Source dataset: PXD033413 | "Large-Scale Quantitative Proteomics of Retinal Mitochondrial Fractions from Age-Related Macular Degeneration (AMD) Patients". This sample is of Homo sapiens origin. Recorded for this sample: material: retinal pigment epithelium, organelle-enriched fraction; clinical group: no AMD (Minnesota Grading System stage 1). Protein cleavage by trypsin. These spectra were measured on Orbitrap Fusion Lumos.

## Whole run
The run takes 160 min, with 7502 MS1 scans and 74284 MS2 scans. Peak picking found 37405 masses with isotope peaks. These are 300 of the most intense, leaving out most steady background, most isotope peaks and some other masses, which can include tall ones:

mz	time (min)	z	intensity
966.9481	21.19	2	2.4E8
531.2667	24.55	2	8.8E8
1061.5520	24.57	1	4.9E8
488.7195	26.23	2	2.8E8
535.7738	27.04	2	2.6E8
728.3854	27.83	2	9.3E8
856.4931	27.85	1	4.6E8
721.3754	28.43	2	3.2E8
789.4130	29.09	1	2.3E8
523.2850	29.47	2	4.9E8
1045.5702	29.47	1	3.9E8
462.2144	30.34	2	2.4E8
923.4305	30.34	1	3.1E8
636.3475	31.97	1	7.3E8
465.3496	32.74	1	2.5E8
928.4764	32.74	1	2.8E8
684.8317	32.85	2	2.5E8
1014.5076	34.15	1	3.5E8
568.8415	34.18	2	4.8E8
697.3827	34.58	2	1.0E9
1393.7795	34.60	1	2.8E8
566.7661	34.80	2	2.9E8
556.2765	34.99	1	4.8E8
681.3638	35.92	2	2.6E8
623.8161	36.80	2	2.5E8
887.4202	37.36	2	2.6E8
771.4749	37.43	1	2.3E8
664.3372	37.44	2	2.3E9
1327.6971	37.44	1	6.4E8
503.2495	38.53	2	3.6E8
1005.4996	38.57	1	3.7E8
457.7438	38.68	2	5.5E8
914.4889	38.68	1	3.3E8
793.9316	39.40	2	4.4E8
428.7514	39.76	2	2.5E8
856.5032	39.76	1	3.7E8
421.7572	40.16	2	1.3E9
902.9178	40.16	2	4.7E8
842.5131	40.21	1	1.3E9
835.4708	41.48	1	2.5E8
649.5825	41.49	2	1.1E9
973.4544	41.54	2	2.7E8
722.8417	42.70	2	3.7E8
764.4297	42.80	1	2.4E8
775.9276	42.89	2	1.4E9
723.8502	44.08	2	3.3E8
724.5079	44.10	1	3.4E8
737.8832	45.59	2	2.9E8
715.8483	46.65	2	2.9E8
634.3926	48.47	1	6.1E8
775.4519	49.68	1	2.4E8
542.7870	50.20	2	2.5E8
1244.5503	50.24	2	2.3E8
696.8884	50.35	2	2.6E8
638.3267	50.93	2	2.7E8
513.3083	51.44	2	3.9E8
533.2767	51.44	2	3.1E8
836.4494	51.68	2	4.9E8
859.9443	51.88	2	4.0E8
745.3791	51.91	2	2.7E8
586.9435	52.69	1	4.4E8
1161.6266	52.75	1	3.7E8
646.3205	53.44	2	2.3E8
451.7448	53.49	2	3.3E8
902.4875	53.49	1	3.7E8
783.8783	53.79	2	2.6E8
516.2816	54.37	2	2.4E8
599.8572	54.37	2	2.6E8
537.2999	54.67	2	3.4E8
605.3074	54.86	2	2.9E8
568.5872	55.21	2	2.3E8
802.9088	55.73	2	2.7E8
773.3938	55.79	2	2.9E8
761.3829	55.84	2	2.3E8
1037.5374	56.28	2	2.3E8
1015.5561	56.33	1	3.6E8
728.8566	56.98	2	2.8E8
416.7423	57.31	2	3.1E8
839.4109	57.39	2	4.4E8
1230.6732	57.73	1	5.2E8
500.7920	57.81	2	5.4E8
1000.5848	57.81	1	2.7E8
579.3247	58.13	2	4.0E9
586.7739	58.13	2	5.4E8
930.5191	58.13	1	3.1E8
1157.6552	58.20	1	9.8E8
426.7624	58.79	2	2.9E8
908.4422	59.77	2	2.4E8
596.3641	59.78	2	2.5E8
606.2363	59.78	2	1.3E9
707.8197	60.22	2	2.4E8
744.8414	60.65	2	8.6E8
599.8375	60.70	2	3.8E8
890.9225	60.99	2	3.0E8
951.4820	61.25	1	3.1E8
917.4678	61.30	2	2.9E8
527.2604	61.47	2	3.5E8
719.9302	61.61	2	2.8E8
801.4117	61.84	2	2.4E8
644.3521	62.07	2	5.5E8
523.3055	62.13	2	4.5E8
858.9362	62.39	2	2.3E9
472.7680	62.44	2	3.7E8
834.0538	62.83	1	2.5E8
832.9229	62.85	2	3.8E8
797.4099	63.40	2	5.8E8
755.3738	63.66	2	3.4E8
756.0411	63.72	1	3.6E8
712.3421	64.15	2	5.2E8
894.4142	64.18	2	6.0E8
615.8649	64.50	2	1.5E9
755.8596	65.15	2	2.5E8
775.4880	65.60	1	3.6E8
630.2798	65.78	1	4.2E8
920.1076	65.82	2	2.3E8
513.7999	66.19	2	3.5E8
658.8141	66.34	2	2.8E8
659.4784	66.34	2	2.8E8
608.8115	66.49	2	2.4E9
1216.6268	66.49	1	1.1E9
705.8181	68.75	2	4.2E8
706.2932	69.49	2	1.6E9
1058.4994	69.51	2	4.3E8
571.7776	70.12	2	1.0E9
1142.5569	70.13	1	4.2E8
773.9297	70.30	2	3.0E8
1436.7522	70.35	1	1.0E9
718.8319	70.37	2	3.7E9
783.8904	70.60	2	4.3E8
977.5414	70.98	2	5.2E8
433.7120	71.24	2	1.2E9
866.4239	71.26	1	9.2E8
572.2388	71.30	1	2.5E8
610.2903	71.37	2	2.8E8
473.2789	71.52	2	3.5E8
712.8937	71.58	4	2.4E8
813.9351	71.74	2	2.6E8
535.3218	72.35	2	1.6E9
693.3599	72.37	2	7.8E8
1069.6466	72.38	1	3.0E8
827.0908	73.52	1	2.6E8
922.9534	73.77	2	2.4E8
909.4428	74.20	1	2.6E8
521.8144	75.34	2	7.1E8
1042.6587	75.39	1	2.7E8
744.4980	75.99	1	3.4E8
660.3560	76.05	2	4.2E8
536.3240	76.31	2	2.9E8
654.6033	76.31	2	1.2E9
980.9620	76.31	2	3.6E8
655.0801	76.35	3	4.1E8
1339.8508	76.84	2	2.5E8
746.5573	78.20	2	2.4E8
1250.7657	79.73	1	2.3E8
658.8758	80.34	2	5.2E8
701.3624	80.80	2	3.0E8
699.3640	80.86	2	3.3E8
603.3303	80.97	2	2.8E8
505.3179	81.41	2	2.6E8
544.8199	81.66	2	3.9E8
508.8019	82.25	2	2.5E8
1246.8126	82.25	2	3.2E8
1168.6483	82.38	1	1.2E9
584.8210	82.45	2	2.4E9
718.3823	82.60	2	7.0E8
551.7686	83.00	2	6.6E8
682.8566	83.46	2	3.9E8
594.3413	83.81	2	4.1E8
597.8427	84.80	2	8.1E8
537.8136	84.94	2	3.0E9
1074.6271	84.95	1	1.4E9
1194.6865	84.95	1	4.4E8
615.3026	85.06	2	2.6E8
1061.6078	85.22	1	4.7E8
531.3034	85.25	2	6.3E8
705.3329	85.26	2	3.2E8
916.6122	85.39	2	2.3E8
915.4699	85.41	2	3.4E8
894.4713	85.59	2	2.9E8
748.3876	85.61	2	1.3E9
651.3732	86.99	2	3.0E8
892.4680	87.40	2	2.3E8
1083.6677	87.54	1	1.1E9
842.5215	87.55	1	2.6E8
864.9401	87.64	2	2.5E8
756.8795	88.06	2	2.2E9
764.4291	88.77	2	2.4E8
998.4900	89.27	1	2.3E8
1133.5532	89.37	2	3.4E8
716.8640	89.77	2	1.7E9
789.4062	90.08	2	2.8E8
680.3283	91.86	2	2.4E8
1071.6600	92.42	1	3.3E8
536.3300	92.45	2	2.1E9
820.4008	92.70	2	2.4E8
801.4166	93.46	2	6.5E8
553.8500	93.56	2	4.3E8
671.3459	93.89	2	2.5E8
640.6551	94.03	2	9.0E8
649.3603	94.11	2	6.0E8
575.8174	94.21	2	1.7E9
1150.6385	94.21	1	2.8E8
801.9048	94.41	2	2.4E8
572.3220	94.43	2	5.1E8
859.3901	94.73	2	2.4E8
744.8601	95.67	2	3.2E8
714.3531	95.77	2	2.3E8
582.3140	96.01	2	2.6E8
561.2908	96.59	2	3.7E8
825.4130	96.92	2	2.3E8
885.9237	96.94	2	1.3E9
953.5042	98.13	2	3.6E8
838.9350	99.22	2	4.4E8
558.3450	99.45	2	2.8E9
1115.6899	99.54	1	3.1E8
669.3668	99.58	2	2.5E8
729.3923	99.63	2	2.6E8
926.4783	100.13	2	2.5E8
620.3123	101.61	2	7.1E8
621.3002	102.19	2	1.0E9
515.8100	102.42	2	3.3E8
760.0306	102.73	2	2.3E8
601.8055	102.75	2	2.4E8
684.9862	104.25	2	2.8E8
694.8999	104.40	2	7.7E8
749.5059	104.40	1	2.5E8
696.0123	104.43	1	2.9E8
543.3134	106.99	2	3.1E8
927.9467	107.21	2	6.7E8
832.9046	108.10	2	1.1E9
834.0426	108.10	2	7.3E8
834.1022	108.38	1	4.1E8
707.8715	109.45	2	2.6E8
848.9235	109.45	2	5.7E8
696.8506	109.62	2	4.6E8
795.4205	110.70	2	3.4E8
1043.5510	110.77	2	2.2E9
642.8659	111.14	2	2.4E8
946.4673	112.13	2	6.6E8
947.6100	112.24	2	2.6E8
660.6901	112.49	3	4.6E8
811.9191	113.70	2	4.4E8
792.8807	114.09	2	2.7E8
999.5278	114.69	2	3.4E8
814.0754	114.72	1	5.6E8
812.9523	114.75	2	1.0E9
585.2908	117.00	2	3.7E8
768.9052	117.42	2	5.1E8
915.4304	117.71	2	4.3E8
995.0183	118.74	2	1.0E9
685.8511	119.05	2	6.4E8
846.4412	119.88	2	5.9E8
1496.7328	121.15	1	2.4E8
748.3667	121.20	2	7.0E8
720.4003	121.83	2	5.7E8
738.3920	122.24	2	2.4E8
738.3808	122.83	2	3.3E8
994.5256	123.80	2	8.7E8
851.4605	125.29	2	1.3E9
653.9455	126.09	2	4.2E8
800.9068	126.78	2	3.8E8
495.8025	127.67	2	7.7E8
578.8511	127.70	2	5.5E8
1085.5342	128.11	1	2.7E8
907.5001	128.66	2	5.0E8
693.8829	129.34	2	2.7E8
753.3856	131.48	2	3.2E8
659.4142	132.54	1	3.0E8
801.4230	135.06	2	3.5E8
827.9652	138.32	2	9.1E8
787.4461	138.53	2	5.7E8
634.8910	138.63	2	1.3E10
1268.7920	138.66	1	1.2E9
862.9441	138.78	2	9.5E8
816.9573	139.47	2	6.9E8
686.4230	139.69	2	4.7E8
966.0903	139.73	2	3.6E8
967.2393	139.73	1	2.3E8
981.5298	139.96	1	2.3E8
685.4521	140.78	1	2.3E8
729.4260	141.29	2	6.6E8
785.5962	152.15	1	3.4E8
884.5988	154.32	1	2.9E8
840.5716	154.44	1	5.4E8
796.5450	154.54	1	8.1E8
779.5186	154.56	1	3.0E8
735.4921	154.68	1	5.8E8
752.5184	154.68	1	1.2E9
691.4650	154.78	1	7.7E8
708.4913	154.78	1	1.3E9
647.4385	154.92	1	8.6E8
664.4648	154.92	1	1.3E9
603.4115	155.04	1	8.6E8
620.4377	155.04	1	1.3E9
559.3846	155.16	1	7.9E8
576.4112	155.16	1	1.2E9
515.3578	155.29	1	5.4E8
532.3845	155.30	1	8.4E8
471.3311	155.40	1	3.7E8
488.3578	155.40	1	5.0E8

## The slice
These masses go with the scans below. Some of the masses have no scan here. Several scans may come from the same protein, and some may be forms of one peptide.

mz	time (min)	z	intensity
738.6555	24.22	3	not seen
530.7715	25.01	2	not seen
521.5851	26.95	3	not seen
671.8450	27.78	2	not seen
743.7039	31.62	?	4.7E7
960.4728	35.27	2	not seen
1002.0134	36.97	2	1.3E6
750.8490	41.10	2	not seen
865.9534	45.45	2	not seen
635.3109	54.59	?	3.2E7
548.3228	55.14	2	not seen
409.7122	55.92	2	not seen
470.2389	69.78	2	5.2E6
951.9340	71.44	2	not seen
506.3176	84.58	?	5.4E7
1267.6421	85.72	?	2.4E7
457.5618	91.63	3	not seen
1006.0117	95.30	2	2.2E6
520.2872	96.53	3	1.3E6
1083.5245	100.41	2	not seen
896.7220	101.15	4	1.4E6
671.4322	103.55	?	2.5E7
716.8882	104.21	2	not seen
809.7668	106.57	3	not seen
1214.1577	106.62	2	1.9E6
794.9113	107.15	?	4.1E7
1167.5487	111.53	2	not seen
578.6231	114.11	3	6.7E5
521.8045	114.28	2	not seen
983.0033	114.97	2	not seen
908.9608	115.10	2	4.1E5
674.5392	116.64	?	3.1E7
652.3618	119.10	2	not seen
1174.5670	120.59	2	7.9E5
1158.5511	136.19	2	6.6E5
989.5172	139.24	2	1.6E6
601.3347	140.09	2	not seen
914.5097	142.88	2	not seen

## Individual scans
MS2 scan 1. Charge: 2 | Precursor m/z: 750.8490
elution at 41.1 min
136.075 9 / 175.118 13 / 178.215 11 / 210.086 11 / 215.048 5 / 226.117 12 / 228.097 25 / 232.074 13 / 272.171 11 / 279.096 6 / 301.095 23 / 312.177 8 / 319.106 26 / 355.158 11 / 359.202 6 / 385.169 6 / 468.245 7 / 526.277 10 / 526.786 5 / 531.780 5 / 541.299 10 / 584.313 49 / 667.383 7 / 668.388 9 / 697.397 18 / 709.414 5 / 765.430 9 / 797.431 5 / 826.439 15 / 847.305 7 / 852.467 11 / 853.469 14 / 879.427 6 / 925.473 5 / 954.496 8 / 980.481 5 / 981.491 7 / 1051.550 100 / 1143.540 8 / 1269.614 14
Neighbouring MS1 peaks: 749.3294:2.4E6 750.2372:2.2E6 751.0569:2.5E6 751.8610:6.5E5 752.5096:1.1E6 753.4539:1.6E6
Peak assignments: 175.12 is y1 +R, 272.17 is y2 +P, 359.20 is y3 +S, 584.31 is y5 +PQ, 697.40 is y6 +L, 826.44 is y7 +E, 954.50 is y8 +Q, 1051.55 is y9 +P, 526.28 is y9^2, 1269.61 is y11 +SM, 232.07 is b2 +AC[+57.0215], 319.11 is b3 +S, 301.10 is b3-18, 226.12 is PQ internal, 355.16 is PQE internal, 468.25 is PQEL internal
Shortlist: {"AC[+57.0215]SMPQELPQSPR": "confident"}

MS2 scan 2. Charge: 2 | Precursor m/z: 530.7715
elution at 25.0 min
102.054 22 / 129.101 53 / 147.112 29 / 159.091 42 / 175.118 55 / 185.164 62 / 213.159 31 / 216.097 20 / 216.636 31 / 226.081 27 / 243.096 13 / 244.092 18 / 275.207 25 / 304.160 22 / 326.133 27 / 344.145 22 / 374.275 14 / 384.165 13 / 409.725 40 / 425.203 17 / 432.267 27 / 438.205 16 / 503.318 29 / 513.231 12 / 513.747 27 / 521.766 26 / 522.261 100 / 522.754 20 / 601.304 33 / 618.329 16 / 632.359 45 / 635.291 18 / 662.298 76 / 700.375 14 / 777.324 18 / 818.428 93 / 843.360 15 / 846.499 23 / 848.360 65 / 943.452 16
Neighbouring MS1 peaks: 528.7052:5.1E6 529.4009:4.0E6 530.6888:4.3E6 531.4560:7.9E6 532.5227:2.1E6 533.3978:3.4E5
Peak assignments: 175.12 is y1 +R, 432.27 is y3 +TR, 618.33 is y5 +AD, 409.73 is y7^2 +TV, 243.10 is b2 +[+42.0106]-AE, 344.15 is b3 +T, 601.30 is y5-17, 700.38 is y6-17, 326.13 is b3-18, 425.20 is b4-18, 521.77 is prec-18^2, 522.26 is prec-17^2, 102.05 is E immonium
Shortlist: {"[+42.0106]-AETVADTRR": "confident"}

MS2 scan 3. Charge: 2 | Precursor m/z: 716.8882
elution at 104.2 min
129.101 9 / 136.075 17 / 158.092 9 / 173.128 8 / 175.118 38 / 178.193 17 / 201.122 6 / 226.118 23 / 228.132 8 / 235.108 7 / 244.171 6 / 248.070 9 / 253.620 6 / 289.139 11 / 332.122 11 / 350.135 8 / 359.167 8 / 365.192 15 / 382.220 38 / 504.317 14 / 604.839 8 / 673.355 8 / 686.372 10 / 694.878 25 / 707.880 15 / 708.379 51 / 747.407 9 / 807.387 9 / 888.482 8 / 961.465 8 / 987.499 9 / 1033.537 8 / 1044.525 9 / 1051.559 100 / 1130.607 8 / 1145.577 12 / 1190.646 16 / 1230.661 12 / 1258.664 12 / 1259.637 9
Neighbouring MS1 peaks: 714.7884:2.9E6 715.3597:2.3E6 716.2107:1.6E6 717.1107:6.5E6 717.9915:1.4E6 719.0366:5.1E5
Peak assignments: 175.12 is y1 +R, 1051.56 is y9, 226.12 is b2 +PQ, 382.22 is b3 +R, 987.50 is b8, 1044.53 is b9 +G, 1145.58 is b10 +T, 1258.66 is b11 +L, 158.09 is y1-17, 1033.54 is y9-18, 1190.65 is y10-17, 365.19 is b3-17, 1230.66 is a11, 707.88 is prec-18^2, 708.38 is prec-17^2, 136.08 is Y immonium
Shortlist: {"PQRPYMTLGTLR": "confident"}

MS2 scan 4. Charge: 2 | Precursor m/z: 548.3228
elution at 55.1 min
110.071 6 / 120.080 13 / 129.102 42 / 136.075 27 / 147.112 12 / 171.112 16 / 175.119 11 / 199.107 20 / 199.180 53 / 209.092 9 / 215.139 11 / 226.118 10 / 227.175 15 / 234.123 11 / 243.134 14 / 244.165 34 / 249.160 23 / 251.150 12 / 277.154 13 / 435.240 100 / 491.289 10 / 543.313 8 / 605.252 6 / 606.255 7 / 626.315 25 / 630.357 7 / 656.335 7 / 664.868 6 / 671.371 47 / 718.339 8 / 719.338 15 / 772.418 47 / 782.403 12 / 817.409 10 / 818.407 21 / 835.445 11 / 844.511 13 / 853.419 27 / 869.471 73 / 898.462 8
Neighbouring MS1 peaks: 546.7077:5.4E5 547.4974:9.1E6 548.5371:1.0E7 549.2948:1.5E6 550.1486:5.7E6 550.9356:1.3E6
Peak assignments: 147.11 is y1 +K, 244.17 is y2 +P, 543.31 is y5 +GLE, 671.37 is y7 +GA, 772.42 is y8 +T, 869.47 is y9 +P, 435.24 is y9^2, 227.18 is b2 +LL, 129.10 is y1-18, 199.18 is a2, 171.11 is GL internal, 199.11 is PT internal, 215.14 is LE-28 internal, 243.13 is LE internal
Shortlist: {"LLPTGAGLEPK": "confident"}

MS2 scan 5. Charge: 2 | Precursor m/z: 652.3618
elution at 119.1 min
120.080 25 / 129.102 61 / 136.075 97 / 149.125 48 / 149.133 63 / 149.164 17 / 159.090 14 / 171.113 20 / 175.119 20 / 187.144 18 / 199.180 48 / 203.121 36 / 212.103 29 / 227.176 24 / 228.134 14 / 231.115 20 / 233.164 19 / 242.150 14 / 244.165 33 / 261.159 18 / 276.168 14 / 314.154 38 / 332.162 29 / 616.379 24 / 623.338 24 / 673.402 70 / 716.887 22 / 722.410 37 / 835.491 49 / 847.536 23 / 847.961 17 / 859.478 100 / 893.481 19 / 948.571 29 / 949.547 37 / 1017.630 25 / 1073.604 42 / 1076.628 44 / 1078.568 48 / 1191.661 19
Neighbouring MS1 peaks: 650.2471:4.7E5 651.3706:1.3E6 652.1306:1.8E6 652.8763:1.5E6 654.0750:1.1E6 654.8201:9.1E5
Peak assignments: 175.12 is y1 +R, 616.38 is y6, 673.40 is y7 +G, 859.48 is y8 +W, 1073.60 is y10 +TI, 231.12 is b2 +MV, 332.16 is b3 +T, 314.15 is b3-18, 203.12 is a2, 159.09 is W immonium
Shortlist: {"MVTIWGGASLLR": "confident"}

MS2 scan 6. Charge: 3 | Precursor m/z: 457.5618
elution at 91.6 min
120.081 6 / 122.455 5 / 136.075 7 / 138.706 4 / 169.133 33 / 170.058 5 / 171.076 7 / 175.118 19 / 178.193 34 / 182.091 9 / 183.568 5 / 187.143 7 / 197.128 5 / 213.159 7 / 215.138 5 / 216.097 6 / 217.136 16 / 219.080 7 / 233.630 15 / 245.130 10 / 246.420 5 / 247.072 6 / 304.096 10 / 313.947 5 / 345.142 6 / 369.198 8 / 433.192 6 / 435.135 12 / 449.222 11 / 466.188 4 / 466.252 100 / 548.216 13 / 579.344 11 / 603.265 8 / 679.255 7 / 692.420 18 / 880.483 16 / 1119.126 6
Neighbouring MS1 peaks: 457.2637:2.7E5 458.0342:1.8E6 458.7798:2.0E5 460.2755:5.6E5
Peak assignments: 175.12 is y1 +R, 369.20 is y3 +GH, 466.25 is y4 +P, 233.63 is y4^2, 579.34 is y5 +L, 692.42 is y6 +L, 880.48 is y8 +GM, 245.13 is b2 +LM, 548.22 is b5 +DMG, 679.26 is b6 +M, 449.22 is y4-17, 217.14 is a2, 219.08 is MD-28 internal, 247.07 is MD internal, 304.10 is DMG internal, 433.19 is MGML internal, 435.14 is MDMG internal
Shortlist: {"LMDMGMLLPGHR": "confident"}

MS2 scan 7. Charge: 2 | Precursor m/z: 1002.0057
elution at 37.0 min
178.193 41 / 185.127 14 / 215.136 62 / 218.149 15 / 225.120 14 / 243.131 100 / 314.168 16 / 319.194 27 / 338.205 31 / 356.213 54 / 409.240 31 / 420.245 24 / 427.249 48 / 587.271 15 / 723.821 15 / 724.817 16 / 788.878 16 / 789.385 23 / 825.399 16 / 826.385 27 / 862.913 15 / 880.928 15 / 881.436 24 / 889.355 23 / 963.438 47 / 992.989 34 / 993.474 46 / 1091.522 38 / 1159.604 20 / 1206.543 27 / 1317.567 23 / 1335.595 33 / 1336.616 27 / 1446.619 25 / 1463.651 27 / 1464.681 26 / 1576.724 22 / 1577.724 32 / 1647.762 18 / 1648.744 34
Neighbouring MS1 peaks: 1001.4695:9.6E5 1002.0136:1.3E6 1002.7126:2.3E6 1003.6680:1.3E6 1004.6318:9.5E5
Peak assignments: 218.15 is y2 +AK, 319.19 is y3 +T, 420.25 is y4 +T, 826.39 is y7 +NYE, 963.44 is y8 +H, 1091.52 is y9 +K, 1206.54 is y10 +D, 1335.60 is y11 +E, 1463.65 is y12 +Q, 1576.72 is y13 +L, 788.88 is y13^2, 1647.76 is y14 +A, 880.93 is y15^2 +I, 243.13 is b2 +EL, 356.21 is b3 +I, 427.25 is b4 +A, 1317.57 is y11-18, 1446.62 is y12-17, 723.82 is y12-17^2, 225.12 is b2-18, 338.21 is b3-18, 409.24 is b4-18, 1159.60 is b10-18, 215.14 is a2, 992.99 is prec-18^2, 993.47 is prec-17^2, 185.13 is IA internal, 789.39 is y13^2 iso1, 881.44 is y15^2 iso1, 1577.72 is y13 iso1
Shortlist: {"ELIALQEDKHNYETTAK": "confident"}

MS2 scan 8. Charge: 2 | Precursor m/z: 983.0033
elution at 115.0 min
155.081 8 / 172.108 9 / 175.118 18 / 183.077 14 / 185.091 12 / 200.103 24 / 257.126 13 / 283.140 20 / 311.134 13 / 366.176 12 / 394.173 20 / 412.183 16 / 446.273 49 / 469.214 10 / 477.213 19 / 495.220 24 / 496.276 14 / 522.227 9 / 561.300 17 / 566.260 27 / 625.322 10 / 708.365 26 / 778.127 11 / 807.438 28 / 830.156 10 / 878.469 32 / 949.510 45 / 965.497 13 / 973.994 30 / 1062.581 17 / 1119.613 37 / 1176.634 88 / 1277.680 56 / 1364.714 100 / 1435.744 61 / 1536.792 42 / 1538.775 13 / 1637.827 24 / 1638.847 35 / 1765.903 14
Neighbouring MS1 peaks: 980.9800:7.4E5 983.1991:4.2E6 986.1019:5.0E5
Peak assignments: 175.12 is y1 +R, 446.27 is y4 +TVA, 561.30 is y5 +D, 708.37 is y6 +F, 807.44 is y7 +V, 878.47 is y8 +A, 949.51 is y9 +A, 1062.58 is y10 +L, 1119.61 is y11 +G, 1176.63 is y12 +G, 1277.68 is y13 +T, 1364.71 is y14 +S, 1435.74 is y15 +A, 1536.79 is y16 +T, 1637.83 is y17 +T, 1765.90 is y19 +GA, 200.10 is b2 +QA, 257.13 is b3 +G, 183.08 is b2-17, 311.13 is b4-17, 412.18 is b5-17, 172.11 is a2, 973.99 is prec-18^2
Shortlist: {"QAGATTASTGGLAAVFDTVAR": "confident"}

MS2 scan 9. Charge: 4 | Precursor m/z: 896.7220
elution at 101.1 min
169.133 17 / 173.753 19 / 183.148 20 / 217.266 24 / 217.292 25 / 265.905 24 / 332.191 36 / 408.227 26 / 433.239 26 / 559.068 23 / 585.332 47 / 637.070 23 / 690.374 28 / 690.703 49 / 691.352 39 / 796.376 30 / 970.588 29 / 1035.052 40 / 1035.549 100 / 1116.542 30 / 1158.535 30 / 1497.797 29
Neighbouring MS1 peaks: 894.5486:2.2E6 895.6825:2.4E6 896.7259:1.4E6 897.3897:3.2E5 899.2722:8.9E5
Peak assignments: 332.19 is y3 +QGK, 585.33 is y6 +PGV, 1035.05 is y20^2, 690.37 is y20^3, 691.35 is b7, 408.23 is b4-18, 1497.80 is b16-17, 690.70 is y20^3 iso1, 1035.55 is y20^2 iso1
Shortlist: {"SPQLHGAPLGGTPTLSPPLC[+57.0215]SPNGYLGSLKPGVQGK with an M+1 precursor": "tentative"}

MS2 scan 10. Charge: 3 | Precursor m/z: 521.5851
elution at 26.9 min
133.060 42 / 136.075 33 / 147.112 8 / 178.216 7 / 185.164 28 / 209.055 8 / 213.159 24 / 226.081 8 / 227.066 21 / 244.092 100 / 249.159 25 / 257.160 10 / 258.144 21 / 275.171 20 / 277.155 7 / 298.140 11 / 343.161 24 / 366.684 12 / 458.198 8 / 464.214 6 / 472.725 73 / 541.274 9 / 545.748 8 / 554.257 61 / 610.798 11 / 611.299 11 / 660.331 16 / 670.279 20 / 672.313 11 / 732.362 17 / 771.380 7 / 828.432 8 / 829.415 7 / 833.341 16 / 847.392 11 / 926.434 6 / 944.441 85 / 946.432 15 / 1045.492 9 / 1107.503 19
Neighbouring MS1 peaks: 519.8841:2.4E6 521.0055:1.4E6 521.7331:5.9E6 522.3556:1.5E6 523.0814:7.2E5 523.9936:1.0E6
Peak assignments: 147.11 is y1 +K, 275.17 is y2 +Q, 732.36 is y6, 366.68 is y6^2, 847.39 is y7 +D, 944.44 is y8 +P, 472.73 is y8^2, 1107.50 is y9 +Y, 554.26 is y9^2, 610.80 is y10^2 +I, 660.33 is y11^2 +V, 244.09 is b2 +DQ, 343.16 is b3 +V, 257.16 is y2-18, 258.14 is y2-17, 926.43 is y8-18, 464.21 is y8-17^2, 545.75 is y9-17^2, 226.08 is b2-18, 227.07 is b2-17, 185.16 is VI-28 internal, 213.16 is VI internal, 249.16 is IY-28 internal, 277.16 is IY internal, 458.20 is DGRE internal, 670.28 is PDGRED internal, 136.08 is Y immonium, 611.30 is y10^2 iso1
Shortlist: {"DQVIYPDGREDQK": "confident"}

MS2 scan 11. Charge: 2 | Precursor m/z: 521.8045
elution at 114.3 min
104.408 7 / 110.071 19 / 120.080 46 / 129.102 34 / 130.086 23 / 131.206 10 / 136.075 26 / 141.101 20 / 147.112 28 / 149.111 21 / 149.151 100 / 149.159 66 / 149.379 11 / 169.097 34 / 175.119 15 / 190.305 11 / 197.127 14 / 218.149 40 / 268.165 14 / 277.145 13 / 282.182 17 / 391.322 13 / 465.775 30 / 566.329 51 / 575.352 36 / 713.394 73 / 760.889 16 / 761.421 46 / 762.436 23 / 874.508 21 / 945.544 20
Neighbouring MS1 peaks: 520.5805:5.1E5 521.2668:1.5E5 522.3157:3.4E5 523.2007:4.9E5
Peak assignments: 175.12 is y1 +R, 575.35 is y5, 761.42 is y6 +W, 874.51 is y7 +L, 945.54 is y8 +A, 169.10 is b2 +PA, 282.18 is b3 +L, 141.10 is a2
Shortlist: {"PALWSLLSR": "confident"}

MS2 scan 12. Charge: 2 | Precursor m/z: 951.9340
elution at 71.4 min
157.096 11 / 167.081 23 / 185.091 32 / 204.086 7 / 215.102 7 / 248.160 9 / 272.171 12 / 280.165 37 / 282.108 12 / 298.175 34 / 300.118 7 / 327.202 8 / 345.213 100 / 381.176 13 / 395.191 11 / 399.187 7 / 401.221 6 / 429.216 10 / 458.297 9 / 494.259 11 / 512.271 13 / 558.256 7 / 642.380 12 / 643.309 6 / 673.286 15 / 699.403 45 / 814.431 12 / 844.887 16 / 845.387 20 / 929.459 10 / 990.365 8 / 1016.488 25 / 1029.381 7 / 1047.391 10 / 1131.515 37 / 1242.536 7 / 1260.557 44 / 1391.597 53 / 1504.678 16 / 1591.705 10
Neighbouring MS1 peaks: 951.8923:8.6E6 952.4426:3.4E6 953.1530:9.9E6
Peak assignments: 248.16 is y2 +TK, 345.21 is y3 +P, 458.30 is y4 +L, 642.38 is y6 +PS, 699.40 is y7 +G, 814.43 is y8 +D, 929.46 is y9 +D, 1016.49 is y10 +S, 1131.52 is y11 +D, 1260.56 is y12 +E, 1391.60 is y13 +M, 1504.68 is y14 +L, 1591.71 is y15 +S, 844.89 is y16^2 +P, 215.10 is b2 +VD, 399.19 is b4 +PS, 512.27 is b5 +L, 643.31 is b6 +M, 327.20 is y3-18, 1242.54 is y12-18, 381.18 is b4-18, 494.26 is b5-18, 157.10 is PS-28 internal, 167.08 is PS-18 internal, 185.09 is PS internal, 280.17 is PSL-18 internal, 282.11 is DPS-18 internal, 298.18 is PSL internal, 300.12 is DPS internal, 429.22 is PSLM internal, 558.26 is PSLME internal, 673.29 is PSLMED internal, 845.39 is y16^2 iso1
Shortlist: {"VDPSLMEDSDDGPSLPTK": "confident"}

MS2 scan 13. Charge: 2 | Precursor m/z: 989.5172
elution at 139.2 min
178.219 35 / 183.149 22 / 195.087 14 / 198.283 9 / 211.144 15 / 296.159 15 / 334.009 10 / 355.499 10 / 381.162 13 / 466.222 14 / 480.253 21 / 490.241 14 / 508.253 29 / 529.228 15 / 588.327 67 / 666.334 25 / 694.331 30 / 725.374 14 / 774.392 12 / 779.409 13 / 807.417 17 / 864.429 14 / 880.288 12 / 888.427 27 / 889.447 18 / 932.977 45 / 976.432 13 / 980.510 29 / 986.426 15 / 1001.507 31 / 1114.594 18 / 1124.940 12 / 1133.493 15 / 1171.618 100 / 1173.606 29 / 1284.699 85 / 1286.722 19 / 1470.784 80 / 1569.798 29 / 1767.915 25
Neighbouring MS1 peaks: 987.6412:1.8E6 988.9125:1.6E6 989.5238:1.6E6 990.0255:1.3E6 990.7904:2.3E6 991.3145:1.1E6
Peak assignments: 588.33 is y5, 774.39 is y7 +AD, 888.43 is y8 +N, 1001.51 is y9 +L, 1114.59 is y10 +L, 1171.62 is y11 +G, 1284.70 is y12 +L, 1470.78 is y13 +W, 508.25 is b5, 694.33 is b6 +W, 807.42 is b7 +L, 864.43 is b8 +G, 296.16 is b3-18, 490.24 is b5-18, 480.25 is b9-18^2, 666.33 is a6, 980.51 is prec-18^2, 195.09 is GH internal
Shortlist: {"EALGHWLGLLNADGWIGR": "fairly confident"}

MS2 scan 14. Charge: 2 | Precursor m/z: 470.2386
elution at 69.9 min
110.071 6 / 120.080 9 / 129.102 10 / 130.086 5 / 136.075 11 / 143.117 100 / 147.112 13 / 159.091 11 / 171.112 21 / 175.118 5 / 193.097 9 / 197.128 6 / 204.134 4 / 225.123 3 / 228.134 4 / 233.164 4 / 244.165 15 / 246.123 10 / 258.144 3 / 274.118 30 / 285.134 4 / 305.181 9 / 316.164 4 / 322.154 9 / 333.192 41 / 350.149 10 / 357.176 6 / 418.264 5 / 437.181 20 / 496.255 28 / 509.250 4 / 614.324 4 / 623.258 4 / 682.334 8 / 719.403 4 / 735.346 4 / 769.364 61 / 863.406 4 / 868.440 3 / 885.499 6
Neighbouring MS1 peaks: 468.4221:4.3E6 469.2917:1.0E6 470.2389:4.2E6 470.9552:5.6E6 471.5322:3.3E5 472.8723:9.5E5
Peak assignments: 147.11 is y1 +K, 333.19 is y2 +W, 496.26 is y3 +Y, 682.33 is y4 +W, 769.36 is y5 +S, 868.44 is y6 +V, 171.11 is b2 +AV, 258.14 is b3 +S, 129.10 is y1-18, 130.09 is y1-17, 316.16 is y2-17, 143.12 is a2, 246.12 is SW-28 internal, 274.12 is SW internal, 322.15 is WY-28 internal, 350.15 is WY internal, 437.18 is SWY internal, 623.26 is SWYW internal, 136.08 is Y immonium, 159.09 is W immonium
Shortlist: {"AVSWYWK": "confident"}

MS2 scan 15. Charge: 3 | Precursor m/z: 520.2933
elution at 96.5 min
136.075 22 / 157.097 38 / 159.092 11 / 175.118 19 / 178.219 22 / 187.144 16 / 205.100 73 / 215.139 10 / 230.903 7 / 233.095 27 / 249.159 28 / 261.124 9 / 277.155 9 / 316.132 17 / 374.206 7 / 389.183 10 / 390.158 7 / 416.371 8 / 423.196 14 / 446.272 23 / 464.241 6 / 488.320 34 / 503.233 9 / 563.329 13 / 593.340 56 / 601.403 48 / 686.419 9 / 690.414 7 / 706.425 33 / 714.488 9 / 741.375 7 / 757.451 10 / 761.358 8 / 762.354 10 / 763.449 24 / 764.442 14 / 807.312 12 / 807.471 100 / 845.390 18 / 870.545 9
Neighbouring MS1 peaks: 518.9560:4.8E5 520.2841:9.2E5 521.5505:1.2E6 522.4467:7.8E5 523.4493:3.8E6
Peak assignments: 175.12 is y1 +R, 488.32 is y4 +SLL, 601.40 is y5 +L, 714.49 is y6 +L, 503.23 is b4, 845.39 is b7 +VNE, 423.20 is b7^2
Shortlist: {"IHHDVNELLSLLR": "fairly confident"}
Further peaks fit a co-eluting peptide: TMTLFSALR (2+), giving 233.10 is b2, 446.27 is y4, 593.34 is y5, 706.43 is y6, 807.47 is y7

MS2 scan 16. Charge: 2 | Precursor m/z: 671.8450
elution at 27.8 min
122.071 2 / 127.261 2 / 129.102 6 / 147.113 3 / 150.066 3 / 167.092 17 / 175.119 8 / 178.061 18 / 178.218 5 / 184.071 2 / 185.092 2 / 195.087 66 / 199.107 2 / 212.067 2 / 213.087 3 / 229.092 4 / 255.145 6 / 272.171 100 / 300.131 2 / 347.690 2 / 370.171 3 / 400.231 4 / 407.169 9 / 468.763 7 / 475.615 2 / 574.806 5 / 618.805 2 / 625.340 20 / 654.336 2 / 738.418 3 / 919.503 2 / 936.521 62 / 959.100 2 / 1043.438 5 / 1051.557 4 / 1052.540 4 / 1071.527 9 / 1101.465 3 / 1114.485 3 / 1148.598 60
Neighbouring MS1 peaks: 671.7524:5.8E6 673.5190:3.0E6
Peak assignments: 175.12 is y1 +R, 400.23 is y3 +PQ, 625.34 is y5 +PQ, 738.42 is y6 +L, 936.52 is y8 +PT, 468.76 is y8^2, 1051.56 is y9 +D, 1148.60 is y10 +P, 574.81 is y10^2, 195.09 is b2 +GH, 407.17 is b4 +PD, 919.50 is y8-17, 167.09 is a2, 185.09 is PD-28 internal, 199.11 is PT internal, 213.09 is PD internal
Shortlist: {"GHPDPTLPQPQR": "leaning", "GHPDPTLPQQPR": "doubtful"}
Two adjacent residues could be the other way round.

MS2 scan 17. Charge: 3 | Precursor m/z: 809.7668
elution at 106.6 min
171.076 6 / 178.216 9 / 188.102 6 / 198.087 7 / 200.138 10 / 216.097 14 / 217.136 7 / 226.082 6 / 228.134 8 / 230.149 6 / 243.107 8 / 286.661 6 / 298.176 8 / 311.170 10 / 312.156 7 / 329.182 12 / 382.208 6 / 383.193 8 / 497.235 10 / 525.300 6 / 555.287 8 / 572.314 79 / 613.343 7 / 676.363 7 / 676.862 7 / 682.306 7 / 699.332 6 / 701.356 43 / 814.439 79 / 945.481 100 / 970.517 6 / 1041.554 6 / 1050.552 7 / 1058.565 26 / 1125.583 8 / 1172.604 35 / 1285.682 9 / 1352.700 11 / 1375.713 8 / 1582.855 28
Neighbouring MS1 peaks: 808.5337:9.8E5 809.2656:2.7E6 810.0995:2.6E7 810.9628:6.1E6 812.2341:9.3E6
Peak assignments: 572.31 is y5, 286.66 is y5^2, 701.36 is y6 +E, 814.44 is y7 +I, 945.48 is y8 +M, 1058.57 is y9 +I, 1172.60 is y10 +N, 1285.68 is y11 +I, 1582.86 is y14 +PSL, 216.10 is b2 +QS, 329.18 is b3 +L, 555.29 is y5-17, 198.09 is b2-18, 311.17 is b3-18, 312.16 is b3-17, 382.21 is b4-18, 383.19 is b4-17, 497.24 is b5-18, 699.33 is b7-18, 1125.58 is b11-17, 1352.70 is b13-17, 676.36 is b13-18^2, 188.10 is a2, 200.14 is IN-28 internal, 228.13 is IN internal, 230.15 is TK internal, 298.18 is PSL internal, 525.30 is PSLIN internal, 676.86 is b13-18^2 iso1
Shortlist: {"QSLADTTKPSLINIMIEPQATR": "fairly confident"}

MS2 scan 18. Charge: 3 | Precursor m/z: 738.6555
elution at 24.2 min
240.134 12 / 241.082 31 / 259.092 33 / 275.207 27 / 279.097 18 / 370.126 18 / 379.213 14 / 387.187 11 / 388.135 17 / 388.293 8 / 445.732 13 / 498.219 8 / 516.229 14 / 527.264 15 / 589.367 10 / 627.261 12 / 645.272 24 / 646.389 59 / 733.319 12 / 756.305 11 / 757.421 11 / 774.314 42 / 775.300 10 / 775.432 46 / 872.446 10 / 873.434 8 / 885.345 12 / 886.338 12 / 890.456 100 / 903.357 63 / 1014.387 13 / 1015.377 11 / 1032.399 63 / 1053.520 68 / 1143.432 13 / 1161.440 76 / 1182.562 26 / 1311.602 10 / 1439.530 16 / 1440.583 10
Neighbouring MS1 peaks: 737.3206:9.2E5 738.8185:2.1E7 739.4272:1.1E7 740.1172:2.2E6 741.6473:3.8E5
Peak assignments: 275.21 is y2 +KK, 388.29 is y3 +L, 589.37 is y5 +SN, 646.39 is y6 +G, 775.43 is y7 +E, 890.46 is y8 +D, 445.73 is y8^2, 1053.52 is y9 +Y, 527.26 is y9^2, 1182.56 is y10 +E, 1311.60 is y11 +E, 387.19 is b3 +KEE, 516.23 is b4 +E, 645.27 is b5 +E, 774.31 is b6 +E, 903.36 is b7 +E, 1032.40 is b8 +E, 1161.44 is b9 +E, 1439.53 is b11 +YD, 757.42 is y7-18, 379.21 is y7-18^2, 872.45 is y8-18, 873.43 is y8-17, 240.13 is b2-18, 498.22 is b4-18, 627.26 is b5-18, 756.31 is b6-18, 885.35 is b7-18, 886.34 is b7-17, 1014.39 is b8-18, 1015.38 is b8-17, 1143.43 is b9-18, 241.08 is EE-18 internal, 259.09 is EE internal, 279.10 is YD internal, 370.13 is EEE-18 internal, 388.14 is EEE internal
Shortlist: {"KEEEEEEEEYDEGSNLKK": "confident"}

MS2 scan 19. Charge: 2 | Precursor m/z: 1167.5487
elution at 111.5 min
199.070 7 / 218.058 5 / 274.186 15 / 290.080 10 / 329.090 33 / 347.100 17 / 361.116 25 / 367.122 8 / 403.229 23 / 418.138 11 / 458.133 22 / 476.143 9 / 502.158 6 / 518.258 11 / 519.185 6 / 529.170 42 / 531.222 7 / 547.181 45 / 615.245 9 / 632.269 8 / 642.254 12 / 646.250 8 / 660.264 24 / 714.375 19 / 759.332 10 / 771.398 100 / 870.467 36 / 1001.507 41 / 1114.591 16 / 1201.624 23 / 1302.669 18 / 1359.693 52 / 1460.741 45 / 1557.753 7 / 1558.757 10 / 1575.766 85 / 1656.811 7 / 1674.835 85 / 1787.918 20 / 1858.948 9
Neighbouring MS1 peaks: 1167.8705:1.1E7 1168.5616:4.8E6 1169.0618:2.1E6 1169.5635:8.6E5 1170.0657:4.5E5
Peak assignments: 274.19 is y2 +VR, 403.23 is y3 +E, 518.26 is y4 +D, 714.38 is y6 +PV, 771.40 is y7 +G, 870.47 is y8 +V, 1001.51 is y9 +M, 1114.59 is y10 +L, 1201.62 is y11 +S, 1302.67 is y12 +T, 1359.69 is y13 +G, 1460.74 is y14 +T, 1575.77 is y15 +D, 1674.84 is y16 +V, 1787.92 is y17 +I, 1858.95 is y18 +A, 347.10 is b3 +EGC[+57.0215], 476.14 is b4 +E, 547.18 is b5 +A, 660.26 is b6 +I, 759.33 is b7 +V, 1557.75 is y15-18, 1656.81 is y16-18, 329.09 is b3-18, 458.13 is b4-18, 529.17 is b5-18, 642.25 is b6-18, 519.19 is a5, 632.27 is a6, 218.06 is GC[+57.0215] internal, 290.08 is C[+57.0215]E internal, 361.12 is C[+57.0215]EA internal, 418.14 is GC[+57.0215]EA internal, 1558.76 is y15-18 iso1
Shortlist: {"EGC[+57.0215]EAIVDTGTSLMVGPVDEVR": "confident"}

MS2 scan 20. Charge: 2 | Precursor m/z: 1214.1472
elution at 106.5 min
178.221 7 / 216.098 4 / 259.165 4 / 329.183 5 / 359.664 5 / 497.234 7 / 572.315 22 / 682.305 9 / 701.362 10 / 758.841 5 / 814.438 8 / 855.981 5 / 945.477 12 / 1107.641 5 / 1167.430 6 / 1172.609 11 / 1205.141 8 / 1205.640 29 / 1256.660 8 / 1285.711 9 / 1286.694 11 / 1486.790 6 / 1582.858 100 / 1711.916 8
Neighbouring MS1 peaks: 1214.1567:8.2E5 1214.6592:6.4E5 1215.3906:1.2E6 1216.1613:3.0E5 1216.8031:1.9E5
Same neutral mass as scan 17, in a different charge state and at about the same time. Shared peaks include that scan's b2, b3, y5, y6, y7, y8, y10 and y14.
Peak assignments: 572.32 is y5, 701.36 is y6 +E, 814.44 is y7 +I, 945.48 is y8 +M, 1172.61 is y10 +NI, 1285.71 is y11 +I, 1582.86 is y14 +PSL, 855.98 is y15^2 +K, 216.10 is b2 +QS, 329.18 is b3 +L, 497.23 is b5-18, 1205.14 is prec-18^2, 1205.64 is prec-17^2
Shortlist: {"QSLADTTKPSLINIMIEPQATR": "fairly confident"}

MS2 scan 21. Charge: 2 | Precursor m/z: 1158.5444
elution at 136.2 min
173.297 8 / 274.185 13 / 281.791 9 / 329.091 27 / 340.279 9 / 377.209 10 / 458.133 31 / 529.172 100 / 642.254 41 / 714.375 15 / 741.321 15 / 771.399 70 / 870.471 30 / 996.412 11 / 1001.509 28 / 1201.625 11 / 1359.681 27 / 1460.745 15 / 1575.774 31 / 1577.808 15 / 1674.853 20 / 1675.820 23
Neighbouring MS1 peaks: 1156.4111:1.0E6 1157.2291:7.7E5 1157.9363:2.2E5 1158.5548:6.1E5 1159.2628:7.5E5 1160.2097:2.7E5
Relative to scan 19, this peptide measures about 18.01 Da lighter. Recurring here: that scan's y7, y8, y9, y11, y13, y14, y15 and y16. Moved by the same mass: scan 19's b3 to 329.09, b4 to 458.13, b5 to 529.17, b6 to 642.25, b7 to 741.32.
Peak assignments: 274.19 is y2 +VR, 714.38 is y6, 771.40 is y7 +G, 870.47 is y8 +V, 1001.51 is y9 +M, 1201.63 is y11 +SL, 1359.68 is y13 +GT, 1460.75 is y14 +T, 1575.77 is y15 +D, 1674.85 is y16 +V, 329.09 is b3 +[-18.0106]-EGC[+57.0215], 458.13 is b4 +E, 529.17 is b5 +A, 642.25 is b6 +I, 741.32 is b7 +V, 996.41 is b10-18
Shortlist: {"[-18.0106]-EGC[+57.0215]EAIVDTGTSLMVGPVDEVR": "leaning"}

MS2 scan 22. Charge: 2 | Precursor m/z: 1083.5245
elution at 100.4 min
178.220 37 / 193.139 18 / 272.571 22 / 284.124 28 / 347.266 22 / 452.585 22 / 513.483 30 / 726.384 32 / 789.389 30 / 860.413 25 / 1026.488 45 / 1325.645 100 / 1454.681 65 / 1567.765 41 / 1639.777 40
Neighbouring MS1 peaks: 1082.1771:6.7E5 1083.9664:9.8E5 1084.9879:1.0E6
Peak assignments: 726.38 is y8, 1026.49 is y11 +NGE, 1325.65 is y14 +GLE, 1454.68 is y15 +E, 1567.77 is y16 +I, 284.12 is b3 +GPE
Shortlist: {"GPELMAIEGLENGEGPATAGPR": "fairly confident"}

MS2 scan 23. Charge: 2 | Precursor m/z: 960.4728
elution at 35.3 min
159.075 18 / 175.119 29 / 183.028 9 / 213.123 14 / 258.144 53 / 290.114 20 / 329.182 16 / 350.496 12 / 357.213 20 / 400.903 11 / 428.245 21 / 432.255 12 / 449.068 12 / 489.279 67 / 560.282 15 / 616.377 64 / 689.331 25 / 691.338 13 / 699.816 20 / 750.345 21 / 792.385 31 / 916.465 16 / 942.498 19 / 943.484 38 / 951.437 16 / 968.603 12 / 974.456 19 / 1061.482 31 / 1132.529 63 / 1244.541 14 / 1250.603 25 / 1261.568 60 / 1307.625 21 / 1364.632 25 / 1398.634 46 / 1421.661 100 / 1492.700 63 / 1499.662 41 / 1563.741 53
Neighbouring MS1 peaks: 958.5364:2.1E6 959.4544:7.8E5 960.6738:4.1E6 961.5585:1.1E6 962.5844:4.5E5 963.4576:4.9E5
Peak assignments: 175.12 is y1 +R, 432.26 is y4 +SIG, 489.28 is y5 +G, 691.34 is y7 +SN[+0.9840], 792.39 is y8 +T, 1250.60 is y13, 1307.63 is y14 +G, 1364.63 is y15 +G, 1421.66 is y16 +G, 1492.70 is y17 +A, 1563.74 is y18 +A, 159.08 is b2 +SA, 258.14 is b3 +V, 357.21 is b4 +V, 428.25 is b5 +A, 329.18 is QVT internal
Shortlist: {"SAVVAAGGGSSGQVTSN[+0.9840]GSIGR": "confident"}

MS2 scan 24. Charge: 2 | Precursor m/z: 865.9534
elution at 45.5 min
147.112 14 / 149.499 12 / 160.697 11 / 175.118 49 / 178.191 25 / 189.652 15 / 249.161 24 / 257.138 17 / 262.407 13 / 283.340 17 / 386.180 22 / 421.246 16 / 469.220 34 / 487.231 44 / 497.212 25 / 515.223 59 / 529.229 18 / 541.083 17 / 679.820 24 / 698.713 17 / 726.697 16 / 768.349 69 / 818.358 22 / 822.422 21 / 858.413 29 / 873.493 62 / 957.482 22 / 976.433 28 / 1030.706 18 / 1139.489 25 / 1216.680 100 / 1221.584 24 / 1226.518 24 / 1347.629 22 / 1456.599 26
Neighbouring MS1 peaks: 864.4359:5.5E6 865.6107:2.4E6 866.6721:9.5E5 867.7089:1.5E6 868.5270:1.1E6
Peak assignments: 147.11 is y1 +K, 873.49 is y7, 1216.68 is y10 +PFV, 515.22 is b4, 858.41 is b7 +PFV, 679.82 is b11^2, 497.21 is b4-18, 487.23 is a4, 386.18 is TFH internal
Shortlist: {"ETFHPFVPEHHLIK": "fairly confident"}

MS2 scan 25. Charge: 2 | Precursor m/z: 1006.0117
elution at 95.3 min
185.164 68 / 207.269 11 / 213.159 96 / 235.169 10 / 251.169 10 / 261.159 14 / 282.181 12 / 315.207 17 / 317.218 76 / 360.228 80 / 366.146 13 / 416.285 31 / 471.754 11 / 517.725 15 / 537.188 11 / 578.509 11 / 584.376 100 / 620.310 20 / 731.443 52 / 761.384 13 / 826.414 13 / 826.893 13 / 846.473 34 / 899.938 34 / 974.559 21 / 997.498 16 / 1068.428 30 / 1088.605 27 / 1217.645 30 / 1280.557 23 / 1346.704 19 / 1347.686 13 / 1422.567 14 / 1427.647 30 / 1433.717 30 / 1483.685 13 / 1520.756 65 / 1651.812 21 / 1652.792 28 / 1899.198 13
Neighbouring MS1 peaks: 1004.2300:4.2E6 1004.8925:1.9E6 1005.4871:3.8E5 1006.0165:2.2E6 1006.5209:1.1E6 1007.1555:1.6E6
Peak assignments: 317.22 is y3 +GLK, 416.29 is y4 +V, 584.38 is y6 +PA, 731.44 is y7 +F, 846.47 is y8 +D, 974.56 is y9 +K, 1088.61 is y10 +N, 1217.65 is y11 +E, 1346.70 is y12 +E, 1433.72 is y13 +S, 1520.76 is y14 +S, 1651.81 is y15 +M, 826.41 is y15^2, 899.94 is y16^2 +F, 213.16 is b2 +VL, 360.23 is b3 +F, 1427.65 is b12, 185.16 is a2, 997.50 is prec-17^2, 261.16 is LF internal, 366.15 is FMS internal
Shortlist: {"VLFMSSEENKDFPAVGLK": "confident"}

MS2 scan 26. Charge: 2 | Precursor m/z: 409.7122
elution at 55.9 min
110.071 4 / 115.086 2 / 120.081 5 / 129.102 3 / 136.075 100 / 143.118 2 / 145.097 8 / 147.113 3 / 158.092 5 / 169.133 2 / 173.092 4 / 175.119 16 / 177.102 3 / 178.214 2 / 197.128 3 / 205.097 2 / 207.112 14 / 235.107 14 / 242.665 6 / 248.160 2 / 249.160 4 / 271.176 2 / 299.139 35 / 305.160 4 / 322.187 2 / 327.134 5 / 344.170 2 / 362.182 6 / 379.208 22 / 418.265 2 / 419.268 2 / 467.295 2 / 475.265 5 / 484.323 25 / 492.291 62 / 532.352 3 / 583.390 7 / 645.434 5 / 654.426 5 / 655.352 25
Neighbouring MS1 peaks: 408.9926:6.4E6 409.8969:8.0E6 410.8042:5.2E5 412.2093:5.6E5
Peak assignments: none
Shortlist: no confident match

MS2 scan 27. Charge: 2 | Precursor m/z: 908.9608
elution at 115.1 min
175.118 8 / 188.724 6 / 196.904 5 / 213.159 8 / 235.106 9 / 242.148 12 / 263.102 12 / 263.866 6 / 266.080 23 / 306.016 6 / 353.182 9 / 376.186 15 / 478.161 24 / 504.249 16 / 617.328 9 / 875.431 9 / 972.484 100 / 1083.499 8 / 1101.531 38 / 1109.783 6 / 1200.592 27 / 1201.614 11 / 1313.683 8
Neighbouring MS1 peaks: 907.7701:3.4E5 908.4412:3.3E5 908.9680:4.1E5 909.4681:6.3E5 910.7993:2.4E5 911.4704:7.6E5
Peak assignments: 175.12 is y1 +R, 875.43 is y10, 972.48 is y11 +P, 1101.53 is y12 +E, 1200.59 is y13 +V, 1313.68 is y14 +L, 263.10 is b2 +DF, 376.19 is b3 +L, 504.25 is b4 +Q, 617.33 is b5 +L, 235.11 is a2, 213.16 is LV internal, 242.15 is LQ internal
Shortlist: {"DFLQLVEPGGGGSANSLR": "fairly confident"}

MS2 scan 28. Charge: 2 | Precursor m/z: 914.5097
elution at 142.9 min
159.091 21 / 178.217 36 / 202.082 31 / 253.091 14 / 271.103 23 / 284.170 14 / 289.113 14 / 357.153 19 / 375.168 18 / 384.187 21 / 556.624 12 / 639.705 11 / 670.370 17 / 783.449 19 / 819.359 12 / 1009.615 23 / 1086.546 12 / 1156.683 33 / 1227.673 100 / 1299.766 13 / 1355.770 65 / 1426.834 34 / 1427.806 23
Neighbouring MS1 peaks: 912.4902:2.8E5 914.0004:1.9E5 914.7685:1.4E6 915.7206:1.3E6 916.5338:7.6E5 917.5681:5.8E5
Peak assignments: 284.17 is y2 +HK, 670.37 is y5 +C[+57.0215]LL, 783.45 is y6 +L, 1009.62 is y8 +LL, 1156.68 is y9 +F, 1355.77 is y12 +GAA, 1426.83 is y13 +A, 202.08 is b2 +NS, 289.11 is b3 +S, 271.10 is b3-18, 384.19 is b4-18
Shortlist: {"NSSLAGAAFLLLC[+57.0215]LLHK": "confident"}

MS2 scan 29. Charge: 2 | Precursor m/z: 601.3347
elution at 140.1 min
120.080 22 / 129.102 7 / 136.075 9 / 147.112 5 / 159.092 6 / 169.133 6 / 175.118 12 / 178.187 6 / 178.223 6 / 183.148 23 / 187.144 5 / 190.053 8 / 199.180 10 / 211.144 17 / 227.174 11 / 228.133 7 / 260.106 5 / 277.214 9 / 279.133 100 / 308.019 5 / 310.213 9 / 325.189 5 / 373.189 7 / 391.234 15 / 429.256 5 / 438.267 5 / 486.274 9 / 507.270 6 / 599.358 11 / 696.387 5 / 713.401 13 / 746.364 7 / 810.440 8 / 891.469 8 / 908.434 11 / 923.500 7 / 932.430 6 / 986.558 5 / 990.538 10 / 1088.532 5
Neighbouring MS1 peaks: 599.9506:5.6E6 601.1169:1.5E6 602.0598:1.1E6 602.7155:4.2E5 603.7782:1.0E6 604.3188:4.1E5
Peak assignments: 279.13 is y2 +PY, 227.17 is b2 +LL, 486.27 is b4 +MQ, 599.36 is b5 +I, 713.40 is b6 +N, 199.18 is a2, 183.15 is PL-28 internal, 211.14 is PL internal, 228.13 is IN internal, 260.11 is MQ internal, 325.19 is INP internal, 373.19 is LMQ internal, 438.27 is INPL internal, 136.08 is Y immonium
Shortlist: {"LLMQINPLPY": "confident"}

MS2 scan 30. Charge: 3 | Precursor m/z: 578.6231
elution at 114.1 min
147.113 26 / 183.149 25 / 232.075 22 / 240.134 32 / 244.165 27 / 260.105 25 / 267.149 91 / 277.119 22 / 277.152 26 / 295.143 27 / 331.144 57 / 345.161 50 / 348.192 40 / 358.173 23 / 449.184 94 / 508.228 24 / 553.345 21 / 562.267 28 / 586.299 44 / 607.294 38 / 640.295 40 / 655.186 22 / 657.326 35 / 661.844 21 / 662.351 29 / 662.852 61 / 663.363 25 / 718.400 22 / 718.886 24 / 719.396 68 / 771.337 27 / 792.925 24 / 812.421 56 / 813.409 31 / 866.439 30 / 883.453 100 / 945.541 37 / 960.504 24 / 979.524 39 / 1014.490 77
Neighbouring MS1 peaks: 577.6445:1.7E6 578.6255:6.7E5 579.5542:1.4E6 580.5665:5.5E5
Peak assignments: 147.11 is y1 +K, 244.17 is y2 +P, 812.42 is y8, 883.45 is y9 +A, 1014.49 is y10 +M, 260.11 is b2 +VC[+57.0215], 331.14 is b3 +A, 607.29 is b5 +LY, 345.16 is C[+57.0215]AL internal, 348.19 is ALY internal
Shortlist: {"VC[+57.0215]ALYIMAGTVD[-18.0106]DVPK": "doubtful", "VC[+57.0215]ALYIMAGTVDD[-18.0106]VPK": "doubtful", "VC[+57.0215]ALYIMAGT[-18.0106]VDDVPK": "doubtful"}
Same sequence; the site is what is uncertain.

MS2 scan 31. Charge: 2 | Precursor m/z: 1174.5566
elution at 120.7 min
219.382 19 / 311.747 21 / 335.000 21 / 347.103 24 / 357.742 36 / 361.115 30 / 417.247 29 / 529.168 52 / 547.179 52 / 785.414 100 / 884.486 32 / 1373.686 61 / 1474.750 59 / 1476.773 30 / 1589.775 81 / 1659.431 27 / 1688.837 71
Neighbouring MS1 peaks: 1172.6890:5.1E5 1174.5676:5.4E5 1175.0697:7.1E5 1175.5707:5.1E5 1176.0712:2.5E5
Peak assignments: 417.25 is y3 +E[+14.0157]VR, 785.41 is y7, 884.49 is y8 +V, 1373.69 is y13, 1474.75 is y14 +T, 1589.78 is y15 +D, 1688.84 is y16 +V, 347.10 is b3 +EGC[+57.0215], 547.18 is b5 +EA, 529.17 is b5-18, 361.12 is C[+57.0215]EA internal
Shortlist: {"EGC[+57.0215]EAIVDTGTSLMVGPVDE[+14.0157]VR": "doubtful", "EGC[+57.0215]EAIVDTGTSLMVGPVDEVR[+14.0157]": "doubtful"}
Same sequence; the site is what is uncertain.

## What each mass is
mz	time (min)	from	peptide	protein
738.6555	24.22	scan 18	KEEEEEEEEYDEGSNLKK	MLEC
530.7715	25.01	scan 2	[+42.0106]-AETVADTRR	SNX3
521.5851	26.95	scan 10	DQVIYPDGREDQK	ABCD3
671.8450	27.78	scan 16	GHPDPTLPQPQR (uncertain)	CPT1C, if the peptide is right
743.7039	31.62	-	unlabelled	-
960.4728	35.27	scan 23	SAVVAAGGGSSGQVTSN[+0.9840]GSIGR	CLPTM1
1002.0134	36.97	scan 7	ELIALQEDKHNYETTAK	SLMAP
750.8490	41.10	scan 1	AC[+57.0215]SMPQELPQSPR	MINDY1
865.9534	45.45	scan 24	ETFHPFVPEHHLIK	C1GALT1
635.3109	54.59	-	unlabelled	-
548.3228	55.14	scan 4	LLPTGAGLEPK	SLC4A2
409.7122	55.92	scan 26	unlabelled	-
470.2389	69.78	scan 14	AVSWYWK	SLC6A20
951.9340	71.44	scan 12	VDPSLMEDSDDGPSLPTK	RER1
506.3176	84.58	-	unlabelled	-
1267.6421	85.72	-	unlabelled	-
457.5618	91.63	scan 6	LMDMGMLLPGHR	ARAP1
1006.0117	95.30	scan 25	VLFMSSEENKDFPAVGLK	C1GALT1
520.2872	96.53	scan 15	IHHDVNELLSLLR	TUBGCP2
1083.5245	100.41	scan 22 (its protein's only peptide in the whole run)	GPELMAIEGLENGEGPATAGPR	CASKIN2 (rests on one peptide)
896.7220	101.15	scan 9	SPQLHGAPLGGTPTLSPPLC[+57.0215]SPNGYLGSLKPGVQGK with an M+1 precursor (uncertain)	NOTCH1, if the peptide is right
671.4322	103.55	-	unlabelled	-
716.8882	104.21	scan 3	PQRPYMTLGTLR	ABCD3
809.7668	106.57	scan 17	QSLADTTKPSLINIMIEPQATR	HACL1
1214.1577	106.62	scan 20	QSLADTTKPSLINIMIEPQATR	HACL1
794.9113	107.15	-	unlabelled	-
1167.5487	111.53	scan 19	EGC[+57.0215]EAIVDTGTSLMVGPVDEVR	CTSD
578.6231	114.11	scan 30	VC[+57.0215]ALYIMAGTVD[-18.0106]DVPK (site uncertain)	MLEC
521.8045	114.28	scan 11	PALWSLLSR	SKIC3
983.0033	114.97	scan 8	QAGATTASTGGLAAVFDTVAR	PIGQ (or a close relative)
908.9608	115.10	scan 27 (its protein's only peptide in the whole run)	DFLQLVEPGGGGSANSLR	SEMA3B (rests on one peptide)
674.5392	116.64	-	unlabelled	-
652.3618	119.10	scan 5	MVTIWGGASLLR	XYLT2
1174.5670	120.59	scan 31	EGC[+57.0215]EAIVDTGTSLMVGPVDE[+14.0157]VR (only a guess)	CTSD, if the peptide is right
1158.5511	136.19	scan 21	[-18.0106]-EGC[+57.0215]EAIVDTGTSLMVGPVDEVR (uncertain)	CTSD, if the peptide is right
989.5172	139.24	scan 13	EALGHWLGLLNADGWIGR	MOGS
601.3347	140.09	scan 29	LLMQINPLPY	PIGQ
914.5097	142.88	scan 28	NSSLAGAAFLLLC[+57.0215]LLHK	ABCD3

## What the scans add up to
- Scans 3, 10 and 28: 3 peptides of ATP-binding cassette sub-family D member 3 (ABCD3, P28288). These scans cover residues 12-28 and 509-533 of its 659 residues.
- Scans 8 and 29: 2 peptides of Isoform 2 of Phosphatidylinositol N-acetylglucosaminyltransferase subunit Q (PIGQ, Q9BRB3-2). These scans cover residues 151-171 and 528-537 of its 581 residues. 1 of the peptides could also come from a close relative.
- Scans 18 and 30: 2 peptides of Malectin (MLEC, Q14165). These scans cover residues 205-220 and 230-247 of its 292 residues.
- Scans 24 and 25: 2 peptides of Glycoprotein-N-acetylgalactosamine 3-beta-galactosyltransferase 1 (C1GALT1, Q9NS00). These scans cover residues 118-135 and 264-277 of its 363 residues.